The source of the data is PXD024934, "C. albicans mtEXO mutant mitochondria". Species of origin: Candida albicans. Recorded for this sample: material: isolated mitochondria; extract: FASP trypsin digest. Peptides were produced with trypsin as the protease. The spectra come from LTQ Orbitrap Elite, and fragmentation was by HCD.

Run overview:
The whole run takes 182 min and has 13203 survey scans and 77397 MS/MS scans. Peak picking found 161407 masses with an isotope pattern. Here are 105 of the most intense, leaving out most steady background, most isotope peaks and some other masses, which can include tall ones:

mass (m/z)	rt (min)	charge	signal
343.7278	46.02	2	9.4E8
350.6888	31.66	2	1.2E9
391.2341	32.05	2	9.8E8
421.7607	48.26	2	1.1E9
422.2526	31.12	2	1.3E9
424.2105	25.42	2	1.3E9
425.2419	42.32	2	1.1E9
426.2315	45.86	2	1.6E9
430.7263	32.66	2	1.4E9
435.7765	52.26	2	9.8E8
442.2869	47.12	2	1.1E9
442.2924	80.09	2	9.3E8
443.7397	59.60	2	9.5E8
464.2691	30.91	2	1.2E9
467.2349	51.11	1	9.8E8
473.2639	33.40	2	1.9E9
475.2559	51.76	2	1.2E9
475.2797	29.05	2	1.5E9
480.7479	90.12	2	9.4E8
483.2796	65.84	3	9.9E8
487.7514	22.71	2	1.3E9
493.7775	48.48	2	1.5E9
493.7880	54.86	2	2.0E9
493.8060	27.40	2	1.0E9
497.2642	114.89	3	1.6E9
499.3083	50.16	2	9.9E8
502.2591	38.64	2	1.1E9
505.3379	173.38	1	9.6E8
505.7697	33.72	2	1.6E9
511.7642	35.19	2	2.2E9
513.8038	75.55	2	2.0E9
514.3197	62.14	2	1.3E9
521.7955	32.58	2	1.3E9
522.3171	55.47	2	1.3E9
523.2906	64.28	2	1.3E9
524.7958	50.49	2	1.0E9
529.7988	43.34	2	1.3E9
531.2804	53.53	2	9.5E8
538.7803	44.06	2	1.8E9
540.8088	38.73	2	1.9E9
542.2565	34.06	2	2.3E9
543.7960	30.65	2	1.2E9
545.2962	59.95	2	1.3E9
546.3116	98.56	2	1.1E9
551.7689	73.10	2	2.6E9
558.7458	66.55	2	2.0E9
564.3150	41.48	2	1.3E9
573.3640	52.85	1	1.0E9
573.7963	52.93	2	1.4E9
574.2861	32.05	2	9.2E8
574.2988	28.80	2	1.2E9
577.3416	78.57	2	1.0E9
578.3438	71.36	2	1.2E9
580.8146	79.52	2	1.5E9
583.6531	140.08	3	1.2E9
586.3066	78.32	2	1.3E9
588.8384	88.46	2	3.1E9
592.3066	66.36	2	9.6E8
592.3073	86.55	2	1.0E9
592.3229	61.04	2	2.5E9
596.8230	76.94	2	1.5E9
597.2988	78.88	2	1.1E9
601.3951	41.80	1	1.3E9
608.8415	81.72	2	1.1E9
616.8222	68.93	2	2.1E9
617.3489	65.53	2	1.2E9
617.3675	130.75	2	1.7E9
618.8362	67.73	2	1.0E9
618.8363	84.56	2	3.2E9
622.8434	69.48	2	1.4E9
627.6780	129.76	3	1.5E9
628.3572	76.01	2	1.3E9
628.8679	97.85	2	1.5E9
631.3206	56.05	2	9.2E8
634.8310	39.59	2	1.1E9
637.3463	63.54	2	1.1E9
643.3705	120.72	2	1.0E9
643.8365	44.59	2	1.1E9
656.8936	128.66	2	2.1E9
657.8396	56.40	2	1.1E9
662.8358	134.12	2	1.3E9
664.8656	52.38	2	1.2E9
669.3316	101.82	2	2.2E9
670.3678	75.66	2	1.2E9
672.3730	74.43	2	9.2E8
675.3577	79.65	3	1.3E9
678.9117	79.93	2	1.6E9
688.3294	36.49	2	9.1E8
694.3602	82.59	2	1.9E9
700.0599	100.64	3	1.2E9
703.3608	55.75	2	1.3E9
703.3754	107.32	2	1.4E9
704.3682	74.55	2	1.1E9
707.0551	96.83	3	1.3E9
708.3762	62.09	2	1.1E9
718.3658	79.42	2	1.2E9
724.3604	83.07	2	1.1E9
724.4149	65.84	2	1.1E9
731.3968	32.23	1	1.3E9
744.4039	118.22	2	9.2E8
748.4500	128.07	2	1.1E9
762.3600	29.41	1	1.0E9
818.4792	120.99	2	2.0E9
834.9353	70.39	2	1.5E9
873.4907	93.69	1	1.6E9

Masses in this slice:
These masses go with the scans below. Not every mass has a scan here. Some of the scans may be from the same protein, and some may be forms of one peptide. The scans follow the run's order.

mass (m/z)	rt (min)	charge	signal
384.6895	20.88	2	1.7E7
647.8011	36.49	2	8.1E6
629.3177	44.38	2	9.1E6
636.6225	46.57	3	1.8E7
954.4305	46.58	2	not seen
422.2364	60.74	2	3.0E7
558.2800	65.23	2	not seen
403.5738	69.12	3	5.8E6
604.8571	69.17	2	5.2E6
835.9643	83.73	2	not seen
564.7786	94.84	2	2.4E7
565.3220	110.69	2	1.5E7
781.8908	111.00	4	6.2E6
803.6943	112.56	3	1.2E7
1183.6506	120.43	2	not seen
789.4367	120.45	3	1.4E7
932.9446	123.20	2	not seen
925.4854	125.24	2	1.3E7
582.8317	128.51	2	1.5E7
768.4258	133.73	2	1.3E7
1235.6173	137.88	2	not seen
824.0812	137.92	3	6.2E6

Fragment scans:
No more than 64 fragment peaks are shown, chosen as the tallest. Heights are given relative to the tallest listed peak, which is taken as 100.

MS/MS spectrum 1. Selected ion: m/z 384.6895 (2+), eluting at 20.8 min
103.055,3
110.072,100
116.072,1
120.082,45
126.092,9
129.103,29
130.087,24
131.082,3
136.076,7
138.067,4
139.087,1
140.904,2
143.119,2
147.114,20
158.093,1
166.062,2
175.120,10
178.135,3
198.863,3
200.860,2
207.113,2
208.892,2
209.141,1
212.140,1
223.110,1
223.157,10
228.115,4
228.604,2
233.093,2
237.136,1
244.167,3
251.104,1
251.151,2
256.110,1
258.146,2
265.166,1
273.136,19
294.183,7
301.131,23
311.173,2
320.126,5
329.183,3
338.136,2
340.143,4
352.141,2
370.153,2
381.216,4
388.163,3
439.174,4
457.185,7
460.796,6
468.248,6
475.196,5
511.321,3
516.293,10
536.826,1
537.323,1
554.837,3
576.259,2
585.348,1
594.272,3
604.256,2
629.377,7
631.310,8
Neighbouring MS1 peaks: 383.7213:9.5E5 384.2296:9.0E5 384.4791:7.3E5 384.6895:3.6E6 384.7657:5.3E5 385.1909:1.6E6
Identified fragments: none made
Assignment: none found

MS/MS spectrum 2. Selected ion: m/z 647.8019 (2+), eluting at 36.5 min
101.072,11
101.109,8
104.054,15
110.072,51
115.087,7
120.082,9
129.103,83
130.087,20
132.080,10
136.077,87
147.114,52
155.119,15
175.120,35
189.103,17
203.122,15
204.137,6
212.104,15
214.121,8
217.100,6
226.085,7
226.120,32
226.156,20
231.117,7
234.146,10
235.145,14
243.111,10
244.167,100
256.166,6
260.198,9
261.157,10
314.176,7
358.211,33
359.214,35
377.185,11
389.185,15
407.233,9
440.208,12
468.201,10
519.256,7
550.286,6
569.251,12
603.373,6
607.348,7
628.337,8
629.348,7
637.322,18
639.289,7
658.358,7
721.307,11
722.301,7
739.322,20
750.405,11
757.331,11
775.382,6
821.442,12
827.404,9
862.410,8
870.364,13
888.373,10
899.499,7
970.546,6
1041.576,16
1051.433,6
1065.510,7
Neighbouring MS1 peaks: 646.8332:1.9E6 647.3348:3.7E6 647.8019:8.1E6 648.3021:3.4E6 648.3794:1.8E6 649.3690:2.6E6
Identified fragments: none made
Assignment: no reliable match

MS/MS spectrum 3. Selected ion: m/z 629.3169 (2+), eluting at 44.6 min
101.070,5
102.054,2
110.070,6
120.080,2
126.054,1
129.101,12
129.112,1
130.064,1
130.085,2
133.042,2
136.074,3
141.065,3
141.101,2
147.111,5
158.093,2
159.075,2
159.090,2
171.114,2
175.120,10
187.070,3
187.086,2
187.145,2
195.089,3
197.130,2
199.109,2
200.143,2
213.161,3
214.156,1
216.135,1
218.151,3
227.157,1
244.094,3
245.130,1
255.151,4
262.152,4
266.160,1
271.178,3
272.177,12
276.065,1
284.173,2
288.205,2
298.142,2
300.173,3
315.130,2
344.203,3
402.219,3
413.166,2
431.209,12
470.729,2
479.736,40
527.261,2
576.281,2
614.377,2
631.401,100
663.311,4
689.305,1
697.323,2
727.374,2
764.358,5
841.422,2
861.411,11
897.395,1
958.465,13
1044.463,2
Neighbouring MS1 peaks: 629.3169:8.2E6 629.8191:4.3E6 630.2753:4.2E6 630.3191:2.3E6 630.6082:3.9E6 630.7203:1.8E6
Identified fragments:
m/z 175.120: y1 +R
m/z 262.152: y2 +S
m/z 576.281: y5 +GQE
m/z 663.311: y6 +S
m/z 764.358: y7 +T
m/z 861.411: y8 +P
m/z 431.209: y8^2+
m/z 958.465: y9 +P
m/z 479.736: y9^2+
m/z 300.173: b2 +WI
m/z 158.093: y1-NH3
m/z 470.729: y9-H2O^2+
m/z 272.177: a2
m/z 315.130: internal GQE
m/z 101.070: Q immonium
m/z 102.054: E immonium
m/z 159.090: W immonium
Assignment: WIPPTSGQESR (very high, 99%)

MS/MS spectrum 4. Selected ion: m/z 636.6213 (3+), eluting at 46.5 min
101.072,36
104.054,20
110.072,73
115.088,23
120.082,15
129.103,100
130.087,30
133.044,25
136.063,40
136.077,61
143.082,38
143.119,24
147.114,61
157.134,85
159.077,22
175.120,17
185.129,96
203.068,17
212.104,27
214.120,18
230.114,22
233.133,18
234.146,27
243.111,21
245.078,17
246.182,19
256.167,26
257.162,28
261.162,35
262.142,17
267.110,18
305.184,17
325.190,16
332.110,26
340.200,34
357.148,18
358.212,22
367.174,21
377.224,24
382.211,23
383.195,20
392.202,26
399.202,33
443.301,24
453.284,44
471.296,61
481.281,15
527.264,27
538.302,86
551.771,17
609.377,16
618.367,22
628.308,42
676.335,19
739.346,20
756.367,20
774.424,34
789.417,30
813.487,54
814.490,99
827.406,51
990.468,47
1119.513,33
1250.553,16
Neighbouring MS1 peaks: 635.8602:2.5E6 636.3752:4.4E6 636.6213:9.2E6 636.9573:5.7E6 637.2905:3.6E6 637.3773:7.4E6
Identified fragments:
m/z 147.114: y1 +K
m/z 262.142: y2 +D
m/z 399.202: y3 +H
m/z 527.264: y5 +GA
m/z 628.308: y6 +T
m/z 756.367: y7 +Q
m/z 827.406: y8 +A
m/z 990.468: y9 +Y
m/z 1119.513: y10 +E
m/z 1250.553: y11 +M
m/z 185.129: b2 +IA
m/z 256.167: b3 +A
m/z 129.103: y1-H2O
m/z 130.087: y1-NH3
m/z 739.346: y7-NH3
m/z 157.134: a2
m/z 212.104: internal AAS-H2O
m/z 214.120: internal AAA
m/z 230.114: internal AAS
m/z 332.110: internal SDE
m/z 367.174: internal TGAH
m/z 101.072: Q immonium
m/z 104.054: M immonium
m/z 110.072: H immonium
m/z 136.077: Y immonium
Assignment: IAAASDEMEYAQTGAHDK (very high, 99%)

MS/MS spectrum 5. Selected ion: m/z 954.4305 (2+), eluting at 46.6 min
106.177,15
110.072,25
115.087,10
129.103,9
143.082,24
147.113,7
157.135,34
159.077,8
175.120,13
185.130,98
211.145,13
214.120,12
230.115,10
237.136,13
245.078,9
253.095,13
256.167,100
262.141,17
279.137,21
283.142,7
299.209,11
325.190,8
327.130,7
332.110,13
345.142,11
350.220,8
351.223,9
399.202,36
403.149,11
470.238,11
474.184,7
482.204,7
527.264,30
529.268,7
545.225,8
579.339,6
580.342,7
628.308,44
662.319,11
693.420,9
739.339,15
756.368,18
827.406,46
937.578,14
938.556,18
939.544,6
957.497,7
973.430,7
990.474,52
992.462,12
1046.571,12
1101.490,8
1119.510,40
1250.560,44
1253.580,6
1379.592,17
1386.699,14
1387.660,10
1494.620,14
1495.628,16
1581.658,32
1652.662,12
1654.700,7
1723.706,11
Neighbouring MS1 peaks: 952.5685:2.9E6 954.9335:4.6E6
Same neutral mass as scan 4, at another charge and at about the same time. Shared peaks include that scan's y3, y5, y6, y7, y8, y9, y10 and y11.
Identified fragments:
m/z 147.113: y1 +K
m/z 262.141: y2 +D
m/z 399.202: y3 +H
m/z 470.238: y4 +A
m/z 527.264: y5 +G
m/z 628.308: y6 +T
m/z 756.368: y7 +Q
m/z 827.406: y8 +A
m/z 990.474: y9 +Y
m/z 1119.510: y10 +E
m/z 1250.560: y11 +M
m/z 1379.592: y12 +E
m/z 1494.620: y13 +D
m/z 1581.658: y14 +S
m/z 1723.706: y16 +AA
m/z 185.130: b2 +IA
m/z 256.167: b3 +A
m/z 529.268: b6 +ASD
m/z 129.103: y1-H2O
m/z 739.339: y7-NH3
m/z 973.430: y9-NH3
m/z 1101.490: y10-H2O
m/z 157.135: a2
m/z 115.087: internal AA-CO
m/z 143.082: internal AA
m/z 159.077: internal AS
m/z 214.120: internal AAA
m/z 230.115: internal QT
m/z 245.078: internal DE
m/z 253.095: internal HD
m/z 332.110: internal SDE
m/z 345.142: internal AASD
m/z 403.149: internal ASDE
m/z 110.072: H immonium
m/z 1495.628: y13 M+1
Assignment: IAAASDEMEYAQTGAHDK (very high, 99%)

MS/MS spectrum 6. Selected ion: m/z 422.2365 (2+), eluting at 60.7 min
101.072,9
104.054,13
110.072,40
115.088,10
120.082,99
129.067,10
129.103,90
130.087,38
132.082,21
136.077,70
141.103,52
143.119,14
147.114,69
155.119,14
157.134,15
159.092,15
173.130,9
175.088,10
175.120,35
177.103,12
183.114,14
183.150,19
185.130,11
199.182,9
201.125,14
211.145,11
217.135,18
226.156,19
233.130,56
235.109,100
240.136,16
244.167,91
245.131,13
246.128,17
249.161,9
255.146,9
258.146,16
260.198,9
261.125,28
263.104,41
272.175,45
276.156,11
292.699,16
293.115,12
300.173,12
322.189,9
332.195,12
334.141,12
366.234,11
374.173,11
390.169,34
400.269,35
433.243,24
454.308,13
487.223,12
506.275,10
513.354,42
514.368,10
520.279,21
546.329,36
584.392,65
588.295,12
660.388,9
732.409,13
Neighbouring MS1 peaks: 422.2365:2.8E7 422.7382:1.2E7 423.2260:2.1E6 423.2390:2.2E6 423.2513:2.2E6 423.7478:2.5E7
Identified fragments:
m/z 147.114: y1 +K
m/z 244.167: y2 +P
m/z 454.308: y4 +PL
m/z 261.125: b2 +PY
m/z 390.169: b3 +E
m/z 487.223: b4 +P
m/z 129.103: y1-H2O
m/z 130.087: y1-NH3
m/z 226.156: y2-H2O
m/z 233.130: a2
m/z 136.077: Y immonium
Assignment: PYEPLPK (moderate, 70%); alternatively PYEPIPK (very low, 20%)
Leucine and isoleucine cannot be told apart here.

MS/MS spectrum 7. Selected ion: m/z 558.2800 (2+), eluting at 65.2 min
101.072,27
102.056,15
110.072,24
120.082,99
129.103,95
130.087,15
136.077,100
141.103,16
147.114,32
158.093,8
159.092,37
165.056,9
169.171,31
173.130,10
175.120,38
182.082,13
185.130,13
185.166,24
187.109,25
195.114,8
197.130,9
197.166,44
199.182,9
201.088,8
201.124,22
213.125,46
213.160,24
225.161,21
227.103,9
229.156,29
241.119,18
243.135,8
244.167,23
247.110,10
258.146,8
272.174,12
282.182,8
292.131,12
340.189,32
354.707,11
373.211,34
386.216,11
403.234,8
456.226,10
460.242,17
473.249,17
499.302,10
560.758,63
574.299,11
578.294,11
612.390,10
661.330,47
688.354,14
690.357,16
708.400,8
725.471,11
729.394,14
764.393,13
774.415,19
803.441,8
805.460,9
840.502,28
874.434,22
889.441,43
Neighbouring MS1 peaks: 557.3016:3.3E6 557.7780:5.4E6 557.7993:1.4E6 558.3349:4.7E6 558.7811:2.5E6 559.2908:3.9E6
Identified fragments:
m/z 175.120: y1 +R
m/z 578.294: y5
m/z 764.393: y7 +SV
m/z 456.226: y8^2+ +F
m/z 158.093: y1-NH3
m/z 473.249: y4-H2O
m/z 120.082: F immonium
Assignment: FGFSVSNTTR (high, 90%)

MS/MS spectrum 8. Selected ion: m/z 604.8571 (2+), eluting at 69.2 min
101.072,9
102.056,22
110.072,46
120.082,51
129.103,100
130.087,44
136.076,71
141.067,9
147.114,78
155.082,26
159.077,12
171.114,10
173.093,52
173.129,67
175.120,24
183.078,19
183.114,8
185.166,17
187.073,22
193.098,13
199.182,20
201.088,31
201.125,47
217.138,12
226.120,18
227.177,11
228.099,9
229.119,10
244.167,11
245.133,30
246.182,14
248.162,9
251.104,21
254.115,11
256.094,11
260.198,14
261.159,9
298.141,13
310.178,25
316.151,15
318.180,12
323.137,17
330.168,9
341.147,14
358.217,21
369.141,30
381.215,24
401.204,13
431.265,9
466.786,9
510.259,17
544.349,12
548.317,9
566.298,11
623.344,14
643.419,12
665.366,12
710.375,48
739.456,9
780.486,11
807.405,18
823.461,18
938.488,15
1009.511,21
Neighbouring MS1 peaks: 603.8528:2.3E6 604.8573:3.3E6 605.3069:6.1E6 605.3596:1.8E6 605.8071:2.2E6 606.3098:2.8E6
Identified fragments:
m/z 147.114: y1 +K
m/z 261.159: y2 +N
m/z 318.180: y3 +G
m/z 431.265: y4 +L
m/z 544.349: y5 +L
m/z 643.419: y6 +V
m/z 780.486: y7 +H
m/z 548.317: y10^2+ +SDI
m/z 201.125: b2 +LS
m/z 316.151: b3 +D
m/z 566.298: b5 +IH
m/z 665.366: b6 +V
m/z 129.103: y1-H2O
m/z 130.087: y1-NH3
m/z 183.114: b2-H2O
m/z 298.141: b3-H2O
m/z 173.129: a2
m/z 110.072: H immonium
Assignment: LSDIHVLLGNK (very high, 99%)

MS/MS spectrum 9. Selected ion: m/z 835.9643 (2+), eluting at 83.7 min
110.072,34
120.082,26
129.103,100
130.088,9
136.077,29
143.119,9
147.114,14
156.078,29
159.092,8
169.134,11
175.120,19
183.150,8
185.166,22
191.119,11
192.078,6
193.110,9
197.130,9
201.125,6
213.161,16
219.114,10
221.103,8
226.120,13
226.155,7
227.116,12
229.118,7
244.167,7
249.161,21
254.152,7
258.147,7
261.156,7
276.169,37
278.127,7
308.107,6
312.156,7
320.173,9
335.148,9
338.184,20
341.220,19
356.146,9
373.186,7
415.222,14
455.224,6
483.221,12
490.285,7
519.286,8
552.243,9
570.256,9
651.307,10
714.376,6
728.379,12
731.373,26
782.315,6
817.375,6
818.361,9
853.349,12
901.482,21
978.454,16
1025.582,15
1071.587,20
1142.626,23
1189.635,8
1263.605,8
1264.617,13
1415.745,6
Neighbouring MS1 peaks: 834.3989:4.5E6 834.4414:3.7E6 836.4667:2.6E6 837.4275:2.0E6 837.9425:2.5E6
Identified fragments: none made
Assignment: no reliable match

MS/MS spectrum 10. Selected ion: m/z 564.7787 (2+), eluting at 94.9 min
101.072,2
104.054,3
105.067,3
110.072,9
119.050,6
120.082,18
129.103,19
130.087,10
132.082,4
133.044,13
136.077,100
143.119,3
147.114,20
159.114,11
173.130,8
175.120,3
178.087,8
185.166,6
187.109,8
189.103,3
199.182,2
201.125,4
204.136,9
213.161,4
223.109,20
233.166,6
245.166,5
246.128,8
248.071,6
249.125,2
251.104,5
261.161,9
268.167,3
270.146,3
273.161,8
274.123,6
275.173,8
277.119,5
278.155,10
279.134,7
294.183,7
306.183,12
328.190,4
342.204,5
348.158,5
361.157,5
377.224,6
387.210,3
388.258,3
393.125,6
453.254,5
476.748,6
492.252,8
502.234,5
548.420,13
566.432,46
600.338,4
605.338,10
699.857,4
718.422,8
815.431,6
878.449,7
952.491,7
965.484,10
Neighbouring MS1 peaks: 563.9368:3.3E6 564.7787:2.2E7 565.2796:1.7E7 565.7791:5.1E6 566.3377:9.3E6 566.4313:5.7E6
Identified fragments:
m/z 147.114: y1 +K
m/z 278.155: y2 +M
m/z 377.224: y3 +V
m/z 492.252: y4 +D
m/z 605.338: y5 +L
m/z 718.422: y6 +L
m/z 878.449: y7 +C[+57.0215]
m/z 965.484: y8 +S
m/z 251.104: b2 +YS
m/z 129.103: y1-H2O
m/z 130.087: y1-NH3
m/z 393.125: b3-H2O
m/z 223.109: a2
m/z 328.190: internal LDV
m/z 342.204: internal LLD
m/z 361.157: internal SC[+57.0215]L
m/z 387.210: internal C[+57.0215]LL
m/z 502.234: internal C[+57.0215]LLD
m/z 104.054: M immonium
m/z 133.044: C(cam) immonium
m/z 136.077: Y immonium
Assignment: YSC[+57.0215]LLDVMK (very high, 99%)

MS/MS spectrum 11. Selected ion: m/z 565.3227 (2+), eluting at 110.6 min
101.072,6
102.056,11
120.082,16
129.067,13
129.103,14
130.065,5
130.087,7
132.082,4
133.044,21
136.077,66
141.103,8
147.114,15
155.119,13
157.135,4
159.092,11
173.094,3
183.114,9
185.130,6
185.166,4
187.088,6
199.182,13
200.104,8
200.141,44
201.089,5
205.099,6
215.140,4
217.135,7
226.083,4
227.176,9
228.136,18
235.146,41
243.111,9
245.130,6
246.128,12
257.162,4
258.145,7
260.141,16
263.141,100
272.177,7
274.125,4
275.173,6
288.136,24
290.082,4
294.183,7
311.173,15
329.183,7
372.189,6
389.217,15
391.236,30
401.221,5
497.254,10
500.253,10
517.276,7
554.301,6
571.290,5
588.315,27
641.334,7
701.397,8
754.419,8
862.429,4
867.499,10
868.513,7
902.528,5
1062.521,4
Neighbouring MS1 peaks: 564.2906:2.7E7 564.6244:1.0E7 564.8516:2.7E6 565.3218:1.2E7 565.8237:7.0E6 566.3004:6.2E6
Identified fragments:
m/z 147.114: y1 +K
m/z 294.183: y2 +F
m/z 391.236: y3 +P
m/z 554.301: y4 +Y
m/z 641.334: y5 +S
m/z 754.419: y6 +L
m/z 867.499: y7 +I
m/z 263.141: b2 +YV
m/z 129.103: y1-H2O
m/z 130.087: y1-NH3
m/z 245.130: b2-H2O
m/z 235.146: a2
m/z 120.082: F immonium
m/z 136.077: Y immonium
Assignment: YVILSYPFK (very high, 99%)

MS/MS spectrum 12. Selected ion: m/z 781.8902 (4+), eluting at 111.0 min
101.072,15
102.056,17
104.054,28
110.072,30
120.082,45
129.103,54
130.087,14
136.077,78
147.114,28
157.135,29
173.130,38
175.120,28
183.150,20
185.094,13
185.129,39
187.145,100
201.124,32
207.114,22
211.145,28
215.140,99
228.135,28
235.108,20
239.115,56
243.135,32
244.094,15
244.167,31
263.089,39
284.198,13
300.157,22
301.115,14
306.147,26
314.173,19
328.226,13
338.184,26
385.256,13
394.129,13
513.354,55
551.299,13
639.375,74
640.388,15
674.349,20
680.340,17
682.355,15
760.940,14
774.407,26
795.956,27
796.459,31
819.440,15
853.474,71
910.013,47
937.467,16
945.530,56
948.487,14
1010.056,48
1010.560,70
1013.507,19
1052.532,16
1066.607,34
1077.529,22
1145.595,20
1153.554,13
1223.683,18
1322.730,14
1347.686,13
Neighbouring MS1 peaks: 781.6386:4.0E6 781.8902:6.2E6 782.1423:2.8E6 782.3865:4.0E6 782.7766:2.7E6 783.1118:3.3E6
Identified fragments:
m/z 147.114: y1 +K
m/z 244.167: y2 +P
m/z 819.440: y7
m/z 948.487: y8 +E
m/z 1077.529: y9 +E
m/z 201.124: b2 +LS
m/z 129.103: y1-H2O
m/z 130.087: y1-NH3
m/z 173.130: a2
m/z 102.056: E immonium
m/z 120.082: F immonium
m/z 136.077: Y immonium
Assignment: LSGNELAIWRPSTDEYTLEEGNEFKPK as its M+1 isotope (low, 45%); alternatively LSGN[+0.9840]ELAIWRPSTDEYTLEEGNEFKPK (very low, 15%)
The extra dalton could be deamidation or an isotope peak.

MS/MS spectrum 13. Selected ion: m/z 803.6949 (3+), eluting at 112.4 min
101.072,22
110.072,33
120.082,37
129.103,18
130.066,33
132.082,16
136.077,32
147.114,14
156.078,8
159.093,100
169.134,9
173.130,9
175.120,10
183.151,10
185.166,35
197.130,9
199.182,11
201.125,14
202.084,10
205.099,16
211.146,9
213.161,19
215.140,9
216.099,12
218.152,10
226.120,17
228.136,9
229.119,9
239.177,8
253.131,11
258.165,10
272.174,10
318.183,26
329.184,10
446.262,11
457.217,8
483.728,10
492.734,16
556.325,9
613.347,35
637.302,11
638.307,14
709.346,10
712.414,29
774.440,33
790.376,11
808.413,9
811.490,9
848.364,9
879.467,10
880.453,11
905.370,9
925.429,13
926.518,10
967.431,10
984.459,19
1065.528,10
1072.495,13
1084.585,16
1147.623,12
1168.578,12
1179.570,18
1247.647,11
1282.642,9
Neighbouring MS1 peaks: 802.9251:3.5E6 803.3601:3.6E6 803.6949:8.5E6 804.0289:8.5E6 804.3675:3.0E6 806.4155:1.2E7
Identified fragments: none made
Assignment: no reliable match

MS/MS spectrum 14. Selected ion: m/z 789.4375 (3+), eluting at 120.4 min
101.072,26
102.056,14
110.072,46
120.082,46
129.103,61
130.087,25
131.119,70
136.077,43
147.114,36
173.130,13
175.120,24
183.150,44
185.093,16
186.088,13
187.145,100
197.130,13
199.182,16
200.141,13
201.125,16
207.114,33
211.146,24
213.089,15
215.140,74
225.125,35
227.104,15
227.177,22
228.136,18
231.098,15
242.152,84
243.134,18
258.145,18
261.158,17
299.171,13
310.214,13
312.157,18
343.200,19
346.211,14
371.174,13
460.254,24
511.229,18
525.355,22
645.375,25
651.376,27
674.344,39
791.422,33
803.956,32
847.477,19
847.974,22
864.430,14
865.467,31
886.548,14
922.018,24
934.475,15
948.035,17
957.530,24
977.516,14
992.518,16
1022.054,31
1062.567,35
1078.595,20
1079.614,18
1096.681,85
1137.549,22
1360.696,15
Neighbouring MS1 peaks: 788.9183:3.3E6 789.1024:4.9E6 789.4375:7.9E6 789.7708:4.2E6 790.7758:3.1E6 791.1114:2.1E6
Identified fragments:
m/z 147.114: y1 +K
m/z 346.211: y3 +AQ
m/z 460.254: y4 +N
m/z 886.548: y8
m/z 1096.681: y10 +PI
m/z 803.956: y14^2+
m/z 847.477: y15^2+ +S
m/z 242.152: b2 +IQ
m/z 343.200: b3 +T
m/z 129.103: y1-H2O
m/z 130.087: y1-NH3
m/z 258.145: y2-NH3
m/z 225.125: b2-NH3
m/z 299.171: internal INA
m/z 310.214: internal PIV
m/z 101.072: Q immonium
m/z 102.056: E immonium
m/z 110.072: H immonium
m/z 120.082: F immonium
m/z 847.974: y15^2+ M+1
Assignment: IQTESLSPEFHPIVTLINAQK as its M+1 isotope (high, 90%)

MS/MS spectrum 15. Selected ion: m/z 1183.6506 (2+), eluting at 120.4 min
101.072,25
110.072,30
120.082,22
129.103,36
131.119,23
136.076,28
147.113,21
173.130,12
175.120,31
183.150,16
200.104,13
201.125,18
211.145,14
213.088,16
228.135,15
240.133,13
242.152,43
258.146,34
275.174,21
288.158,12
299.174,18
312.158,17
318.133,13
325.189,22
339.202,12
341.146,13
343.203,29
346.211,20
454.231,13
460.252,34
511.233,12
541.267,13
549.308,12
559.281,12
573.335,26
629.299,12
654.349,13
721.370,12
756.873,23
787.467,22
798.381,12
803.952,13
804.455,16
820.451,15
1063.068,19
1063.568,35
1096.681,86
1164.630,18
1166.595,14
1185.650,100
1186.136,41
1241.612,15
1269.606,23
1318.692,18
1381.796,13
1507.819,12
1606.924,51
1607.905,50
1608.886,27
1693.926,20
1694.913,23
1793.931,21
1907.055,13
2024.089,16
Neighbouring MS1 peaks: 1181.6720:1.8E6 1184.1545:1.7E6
Identified fragments:
m/z 147.113: y1 +K
m/z 275.174: y2 +Q
m/z 346.211: y3 +A
m/z 460.252: y4 +N
m/z 573.335: y5 +I
m/z 787.467: y7 +TL
m/z 1096.681: y10 +PIV
m/z 1606.924: y14
m/z 803.952: y14^2+
m/z 1693.926: y15 +S
m/z 242.152: b2 +IQ
m/z 343.203: b3 +T
m/z 559.281: b5 +ES
m/z 1269.606: b11
m/z 129.103: y1-H2O
m/z 258.146: y2-NH3
m/z 325.189: b3-H2O
m/z 454.231: b4-H2O
m/z 541.267: b5-H2O
m/z 654.349: b6-H2O
m/z 288.158: internal SLS
m/z 299.174: internal INA
m/z 318.133: internal TES
m/z 511.233: internal PEFH
m/z 721.370: internal PEFHPI
m/z 101.072: Q immonium
m/z 110.072: H immonium
m/z 120.082: F immonium
m/z 804.455: y14^2+ M+1
Assignment: IQTESLSPEFHPIVTLINAQK as its M+1 isotope (very high, 99%)

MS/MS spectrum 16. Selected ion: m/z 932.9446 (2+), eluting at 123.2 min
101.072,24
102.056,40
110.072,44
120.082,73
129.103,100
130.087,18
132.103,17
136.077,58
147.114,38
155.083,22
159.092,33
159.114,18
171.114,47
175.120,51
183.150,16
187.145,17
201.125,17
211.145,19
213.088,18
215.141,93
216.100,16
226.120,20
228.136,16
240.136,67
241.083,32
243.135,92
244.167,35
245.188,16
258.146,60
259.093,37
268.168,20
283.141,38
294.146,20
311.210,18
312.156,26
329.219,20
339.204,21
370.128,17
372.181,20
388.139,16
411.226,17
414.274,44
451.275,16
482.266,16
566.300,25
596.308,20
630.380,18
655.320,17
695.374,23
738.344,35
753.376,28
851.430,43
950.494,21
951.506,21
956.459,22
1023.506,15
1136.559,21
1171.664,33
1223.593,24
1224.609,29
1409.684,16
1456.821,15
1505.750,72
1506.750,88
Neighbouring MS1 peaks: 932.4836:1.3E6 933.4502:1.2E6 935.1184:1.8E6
Identified fragments:
m/z 132.103: y1 +I
m/z 245.188: y2 +L
m/z 630.380: y5 +KEQ
m/z 243.135: b2 +LE
m/z 372.181: b3 +E
m/z 738.344: y12-H2O^2+
m/z 215.141: a2
m/z 101.072: Q immonium
m/z 102.056: E immonium
m/z 120.082: F immonium
Assignment: LEEEEDFDDLKEQLI (moderate, 65%)

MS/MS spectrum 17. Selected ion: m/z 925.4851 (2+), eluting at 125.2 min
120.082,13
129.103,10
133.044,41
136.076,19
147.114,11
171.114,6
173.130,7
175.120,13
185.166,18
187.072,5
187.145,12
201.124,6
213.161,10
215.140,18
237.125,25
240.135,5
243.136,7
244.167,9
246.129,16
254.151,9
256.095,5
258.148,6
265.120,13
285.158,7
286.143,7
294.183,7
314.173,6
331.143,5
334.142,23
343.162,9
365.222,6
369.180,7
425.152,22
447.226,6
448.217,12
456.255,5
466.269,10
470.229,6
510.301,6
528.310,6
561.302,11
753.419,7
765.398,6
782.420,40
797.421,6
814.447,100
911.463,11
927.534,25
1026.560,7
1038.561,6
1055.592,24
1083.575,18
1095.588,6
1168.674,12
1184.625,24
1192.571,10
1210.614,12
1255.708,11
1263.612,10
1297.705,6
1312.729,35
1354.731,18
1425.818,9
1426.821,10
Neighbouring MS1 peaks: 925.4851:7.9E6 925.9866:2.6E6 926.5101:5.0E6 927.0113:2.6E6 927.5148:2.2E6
Identified fragments:
m/z 175.120: y1 +R
m/z 448.217: y4 +GSE
m/z 561.302: y5 +I
m/z 814.447: y8 +PGV
m/z 927.534: y9 +I
m/z 1055.592: y10 +Q
m/z 1168.674: y11 +L
m/z 1255.708: y12 +S
m/z 1312.729: y13 +G
m/z 1425.818: y14 +I
m/z 265.120: b2 +TY
m/z 425.152: b3 +C[+57.0215]
m/z 797.421: y8-NH3
m/z 1038.561: y10-NH3
m/z 237.125: a2
m/z 171.114: internal IG
m/z 173.130: internal SL-CO
m/z 185.166: internal VI-CO
m/z 201.124: internal SL
m/z 213.161: internal VI
m/z 240.135: internal IGS-H2O
m/z 254.151: internal PGV
m/z 258.148: internal IGS
m/z 331.143: internal C[+57.0215]IG
m/z 133.044: C(cam) immonium
m/z 136.076: Y immonium
m/z 1426.821: y14 M+1
Assignment: TYC[+57.0215]IGSLQIPGVIGSER (very high, 99%)

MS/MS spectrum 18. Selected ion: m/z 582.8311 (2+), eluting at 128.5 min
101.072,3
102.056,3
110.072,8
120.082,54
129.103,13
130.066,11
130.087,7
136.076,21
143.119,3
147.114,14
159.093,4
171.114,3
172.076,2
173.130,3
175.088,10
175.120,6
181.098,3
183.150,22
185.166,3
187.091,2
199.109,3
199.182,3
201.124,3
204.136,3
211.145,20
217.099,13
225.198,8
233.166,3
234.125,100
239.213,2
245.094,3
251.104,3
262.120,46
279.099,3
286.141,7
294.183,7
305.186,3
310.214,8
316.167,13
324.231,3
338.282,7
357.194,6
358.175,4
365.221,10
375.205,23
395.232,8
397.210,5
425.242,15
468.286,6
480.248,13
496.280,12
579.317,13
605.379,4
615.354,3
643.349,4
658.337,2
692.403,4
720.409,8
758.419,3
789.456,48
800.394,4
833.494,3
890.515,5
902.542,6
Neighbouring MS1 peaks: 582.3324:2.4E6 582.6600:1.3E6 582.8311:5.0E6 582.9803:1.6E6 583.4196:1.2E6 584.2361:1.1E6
Identified fragments:
m/z 147.114: y1 +K
m/z 294.183: y2 +F
m/z 365.221: y3 +A
m/z 480.248: y4 +D
m/z 579.317: y5 +V
m/z 692.403: y6 +I
m/z 789.456: y7 +P
m/z 395.232: y7^2+
m/z 902.542: y8 +I
m/z 262.120: b2 +NF
m/z 375.205: b3 +I
m/z 129.103: y1-H2O
m/z 130.087: y1-NH3
m/z 245.094: b2-NH3
m/z 357.194: b3-H2O
m/z 358.175: b3-NH3
m/z 234.125: a2
m/z 183.150: internal IP-CO
m/z 211.145: internal IP
m/z 286.141: internal VDA
m/z 310.214: internal PIV
m/z 324.231: internal IPI
m/z 425.242: internal PIVD
m/z 496.280: internal PIVDA
m/z 643.349: internal PIVDAF
m/z 120.082: F immonium
Assignment: NFIPIVDAFK as its M+1 isotope (very high, 99%)

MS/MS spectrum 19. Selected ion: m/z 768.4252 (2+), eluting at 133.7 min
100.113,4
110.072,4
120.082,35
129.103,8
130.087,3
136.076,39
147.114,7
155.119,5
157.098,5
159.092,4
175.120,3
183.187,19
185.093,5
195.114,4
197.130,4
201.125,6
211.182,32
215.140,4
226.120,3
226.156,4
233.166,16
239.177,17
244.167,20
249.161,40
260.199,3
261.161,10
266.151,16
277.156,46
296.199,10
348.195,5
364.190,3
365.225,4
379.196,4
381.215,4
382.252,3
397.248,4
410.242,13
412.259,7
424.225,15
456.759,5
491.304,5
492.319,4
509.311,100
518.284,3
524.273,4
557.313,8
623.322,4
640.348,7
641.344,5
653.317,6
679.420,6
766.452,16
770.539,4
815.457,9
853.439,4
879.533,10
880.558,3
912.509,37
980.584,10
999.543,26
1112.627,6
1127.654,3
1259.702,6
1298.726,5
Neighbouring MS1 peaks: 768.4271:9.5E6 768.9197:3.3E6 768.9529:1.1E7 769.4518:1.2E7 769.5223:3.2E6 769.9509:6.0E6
Identified fragments:
m/z 147.114: y1 +K
m/z 260.199: y2 +L
m/z 518.284: y4 +EE
m/z 815.457: y7 +PSI
m/z 912.509: y8 +P
m/z 456.759: y8^2+
m/z 999.543: y9 +S
m/z 1112.627: y10 +I
m/z 1259.702: y11 +F
m/z 277.156: b2 +YL
m/z 424.225: b3 +F
m/z 129.103: y1-H2O
m/z 130.087: y1-NH3
m/z 249.161: a2
m/z 348.195: internal FIS
m/z 524.273: internal PPSIE
m/z 653.317: internal PPSIEE
m/z 120.082: F immonium
m/z 136.076: Y immonium
Assignment: YLFISPPSIEELK (very high, 99%)

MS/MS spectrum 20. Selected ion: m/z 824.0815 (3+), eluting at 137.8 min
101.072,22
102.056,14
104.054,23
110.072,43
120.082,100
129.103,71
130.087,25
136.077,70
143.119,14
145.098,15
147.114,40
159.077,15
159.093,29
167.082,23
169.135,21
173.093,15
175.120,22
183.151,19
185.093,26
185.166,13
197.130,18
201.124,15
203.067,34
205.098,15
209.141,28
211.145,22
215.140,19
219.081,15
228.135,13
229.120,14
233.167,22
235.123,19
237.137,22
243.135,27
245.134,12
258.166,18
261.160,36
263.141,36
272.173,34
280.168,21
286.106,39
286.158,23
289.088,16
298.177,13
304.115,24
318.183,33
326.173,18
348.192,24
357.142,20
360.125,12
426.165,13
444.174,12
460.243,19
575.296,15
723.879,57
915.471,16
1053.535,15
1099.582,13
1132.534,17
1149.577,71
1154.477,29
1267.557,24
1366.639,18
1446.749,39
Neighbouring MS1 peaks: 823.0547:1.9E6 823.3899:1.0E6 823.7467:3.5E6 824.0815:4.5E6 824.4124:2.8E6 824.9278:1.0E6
Identified fragments:
m/z 147.114: y1 +K
m/z 261.160: y2 +N
m/z 348.192: y3 +S
m/z 915.471: y7
m/z 1149.577: y9 +PH
m/z 575.296: y9^2+
m/z 1446.749: y12 +PSL
m/z 723.879: y12^2+
m/z 203.067: b2 +SD
m/z 304.115: b3 +T
m/z 129.103: y1-H2O
m/z 130.087: y1-NH3
m/z 1132.534: y9-NH3
m/z 286.106: b3-H2O
m/z 357.142: b4-H2O
m/z 444.174: b5-H2O
m/z 145.098: internal TA-CO
m/z 159.077: internal AS
m/z 167.082: internal PS-H2O
m/z 173.093: internal TA
m/z 183.151: internal LP-CO
m/z 185.093: internal PS
m/z 201.124: internal SL
m/z 205.098: internal FG
m/z 211.145: internal LP
m/z 219.081: internal SM
m/z 235.123: internal PH
m/z 245.134: internal ML
m/z 280.168: internal LPS-H2O
m/z 298.177: internal LPS
m/z 318.183: internal LFG
m/z 101.072: Q immonium
m/z 104.054: M immonium
m/z 110.072: H immonium
m/z 120.082: F immonium
m/z 136.077: Y immonium
Assignment: SDTASMLFGLPSLPHYQYLSNK as its M+1 isotope (high, 90%)

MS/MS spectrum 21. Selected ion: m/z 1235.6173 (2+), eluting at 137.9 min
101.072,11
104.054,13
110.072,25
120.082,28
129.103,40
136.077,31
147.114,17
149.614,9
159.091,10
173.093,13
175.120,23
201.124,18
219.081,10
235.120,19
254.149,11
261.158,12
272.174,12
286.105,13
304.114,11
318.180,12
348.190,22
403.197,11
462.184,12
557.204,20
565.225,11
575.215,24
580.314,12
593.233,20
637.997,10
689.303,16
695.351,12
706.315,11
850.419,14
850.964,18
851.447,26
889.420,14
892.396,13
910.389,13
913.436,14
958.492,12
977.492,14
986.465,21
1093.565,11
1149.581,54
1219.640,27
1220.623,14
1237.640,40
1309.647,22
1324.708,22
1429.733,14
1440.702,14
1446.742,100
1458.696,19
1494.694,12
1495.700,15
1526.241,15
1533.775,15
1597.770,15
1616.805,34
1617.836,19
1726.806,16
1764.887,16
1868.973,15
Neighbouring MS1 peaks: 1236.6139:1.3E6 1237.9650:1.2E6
Identified fragments:
m/z 147.114: y1 +K
m/z 261.158: y2 +N
m/z 348.190: y3 +S
m/z 1149.581: y9
m/z 1446.742: y12 +PSL
m/z 304.114: b3 +SDT
m/z 462.184: b5 +AS
m/z 593.233: b6 +M
m/z 706.315: b7 +L
m/z 910.389: b9 +FG
m/z 129.103: y1-H2O
m/z 1429.733: y12-NH3
m/z 286.105: b3-H2O
m/z 575.215: b6-H2O
m/z 892.396: b9-H2O
m/z 850.419: b16-H2O^2+
m/z 695.351: internal PSLPHY
m/z 101.072: Q immonium
m/z 104.054: M immonium
m/z 110.072: H immonium
m/z 120.082: F immonium
m/z 136.077: Y immonium
Assignment: SDTASMLFGLPSLPHYQYLSNK as its M+1 isotope (high, 90%)

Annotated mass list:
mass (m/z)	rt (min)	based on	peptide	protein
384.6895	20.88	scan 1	unassigned	-
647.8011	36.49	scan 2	unassigned	-
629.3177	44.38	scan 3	WIPPTSGQESR	ADF-H domain-containing protein (A0A1D8PPG2)
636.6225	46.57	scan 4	IAAASDEMEYAQTGAHDK	GUK1
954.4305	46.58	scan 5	IAAASDEMEYAQTGAHDK	GUK1
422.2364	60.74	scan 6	PYEPLPK (I or L uncertain)	Skg3/CAF120-like PH-like domain-containing protein (Q5A0L2)
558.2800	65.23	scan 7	FGFSVSNTTR	GUK1
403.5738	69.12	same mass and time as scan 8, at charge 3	LSDIHVLLGNK	Skg3/CAF120-like PH-like domain-containing protein (Q5A0L2)
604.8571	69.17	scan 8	LSDIHVLLGNK	Skg3/CAF120-like PH-like domain-containing protein (Q5A0L2)
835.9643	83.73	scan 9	unassigned	-
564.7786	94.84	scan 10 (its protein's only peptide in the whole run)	YSC[+57.0215]LLDVMK	COI1 (rests on one peptide)
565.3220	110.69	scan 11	YVILSYPFK	ADF-H domain-containing protein (A0A1D8PPG2)
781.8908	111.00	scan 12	LSGNELAIWRPSTDEYTLEEGNEFKPK as its M+1 isotope (only a guess)	Skg3/CAF120-like PH-like domain-containing protein (Q5A0L2), if the peptide is right
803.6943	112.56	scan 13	unassigned	-
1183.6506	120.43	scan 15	IQTESLSPEFHPIVTLINAQK as its M+1 isotope	Skg3/CAF120-like PH-like domain-containing protein (Q5A0L2)
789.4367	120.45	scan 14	IQTESLSPEFHPIVTLINAQK as its M+1 isotope	Skg3/CAF120-like PH-like domain-containing protein (Q5A0L2)
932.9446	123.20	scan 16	LEEEEDFDDLKEQLI (uncertain)	ADF-H domain-containing protein (A0A1D8PPG2), if the peptide is right
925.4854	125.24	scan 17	TYC[+57.0215]IGSLQIPGVIGSER	Skg3/CAF120-like PH-like domain-containing protein (Q5A0L2)
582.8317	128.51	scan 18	NFIPIVDAFK as its M+1 isotope	Skg3/CAF120-like PH-like domain-containing protein (Q5A0L2)
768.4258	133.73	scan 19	YLFISPPSIEELK	GUK1
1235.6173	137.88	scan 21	SDTASMLFGLPSLPHYQYLSNK as its M+1 isotope	Skg3/CAF120-like PH-like domain-containing protein (Q5A0L2)
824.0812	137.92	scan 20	SDTASMLFGLPSLPHYQYLSNK as its M+1 isotope	Skg3/CAF120-like PH-like domain-containing protein (Q5A0L2)

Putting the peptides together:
- Scans 3 and 11: 2 peptides of ADF-H domain-containing protein (CAALFM_C600660CA, A0A1D8PPG2). These scans cover residues 67-75 and 90-100 of its 136 residues. Scan 16 may belong here too.
- Scans 4, 5, 7 and 19: 3 peptides of Guanylate kinase (GUK1, A0A1D8PNS0). These scans cover residues 34-43, 121-133 and 151-168 of its 190 residues.
- Scans 6, 8, 14, 15, 17, 18, 20 and 21: 6 peptides of Skg3/CAF120-like PH-like domain-containing protein (CAALFM_C203020CA, Q5A0L2). These scans cover residues 146-166, 169-185, 292-302, 530-539, 552-573 and 677-683 of its 686 residues. Scan 12 may belong here too.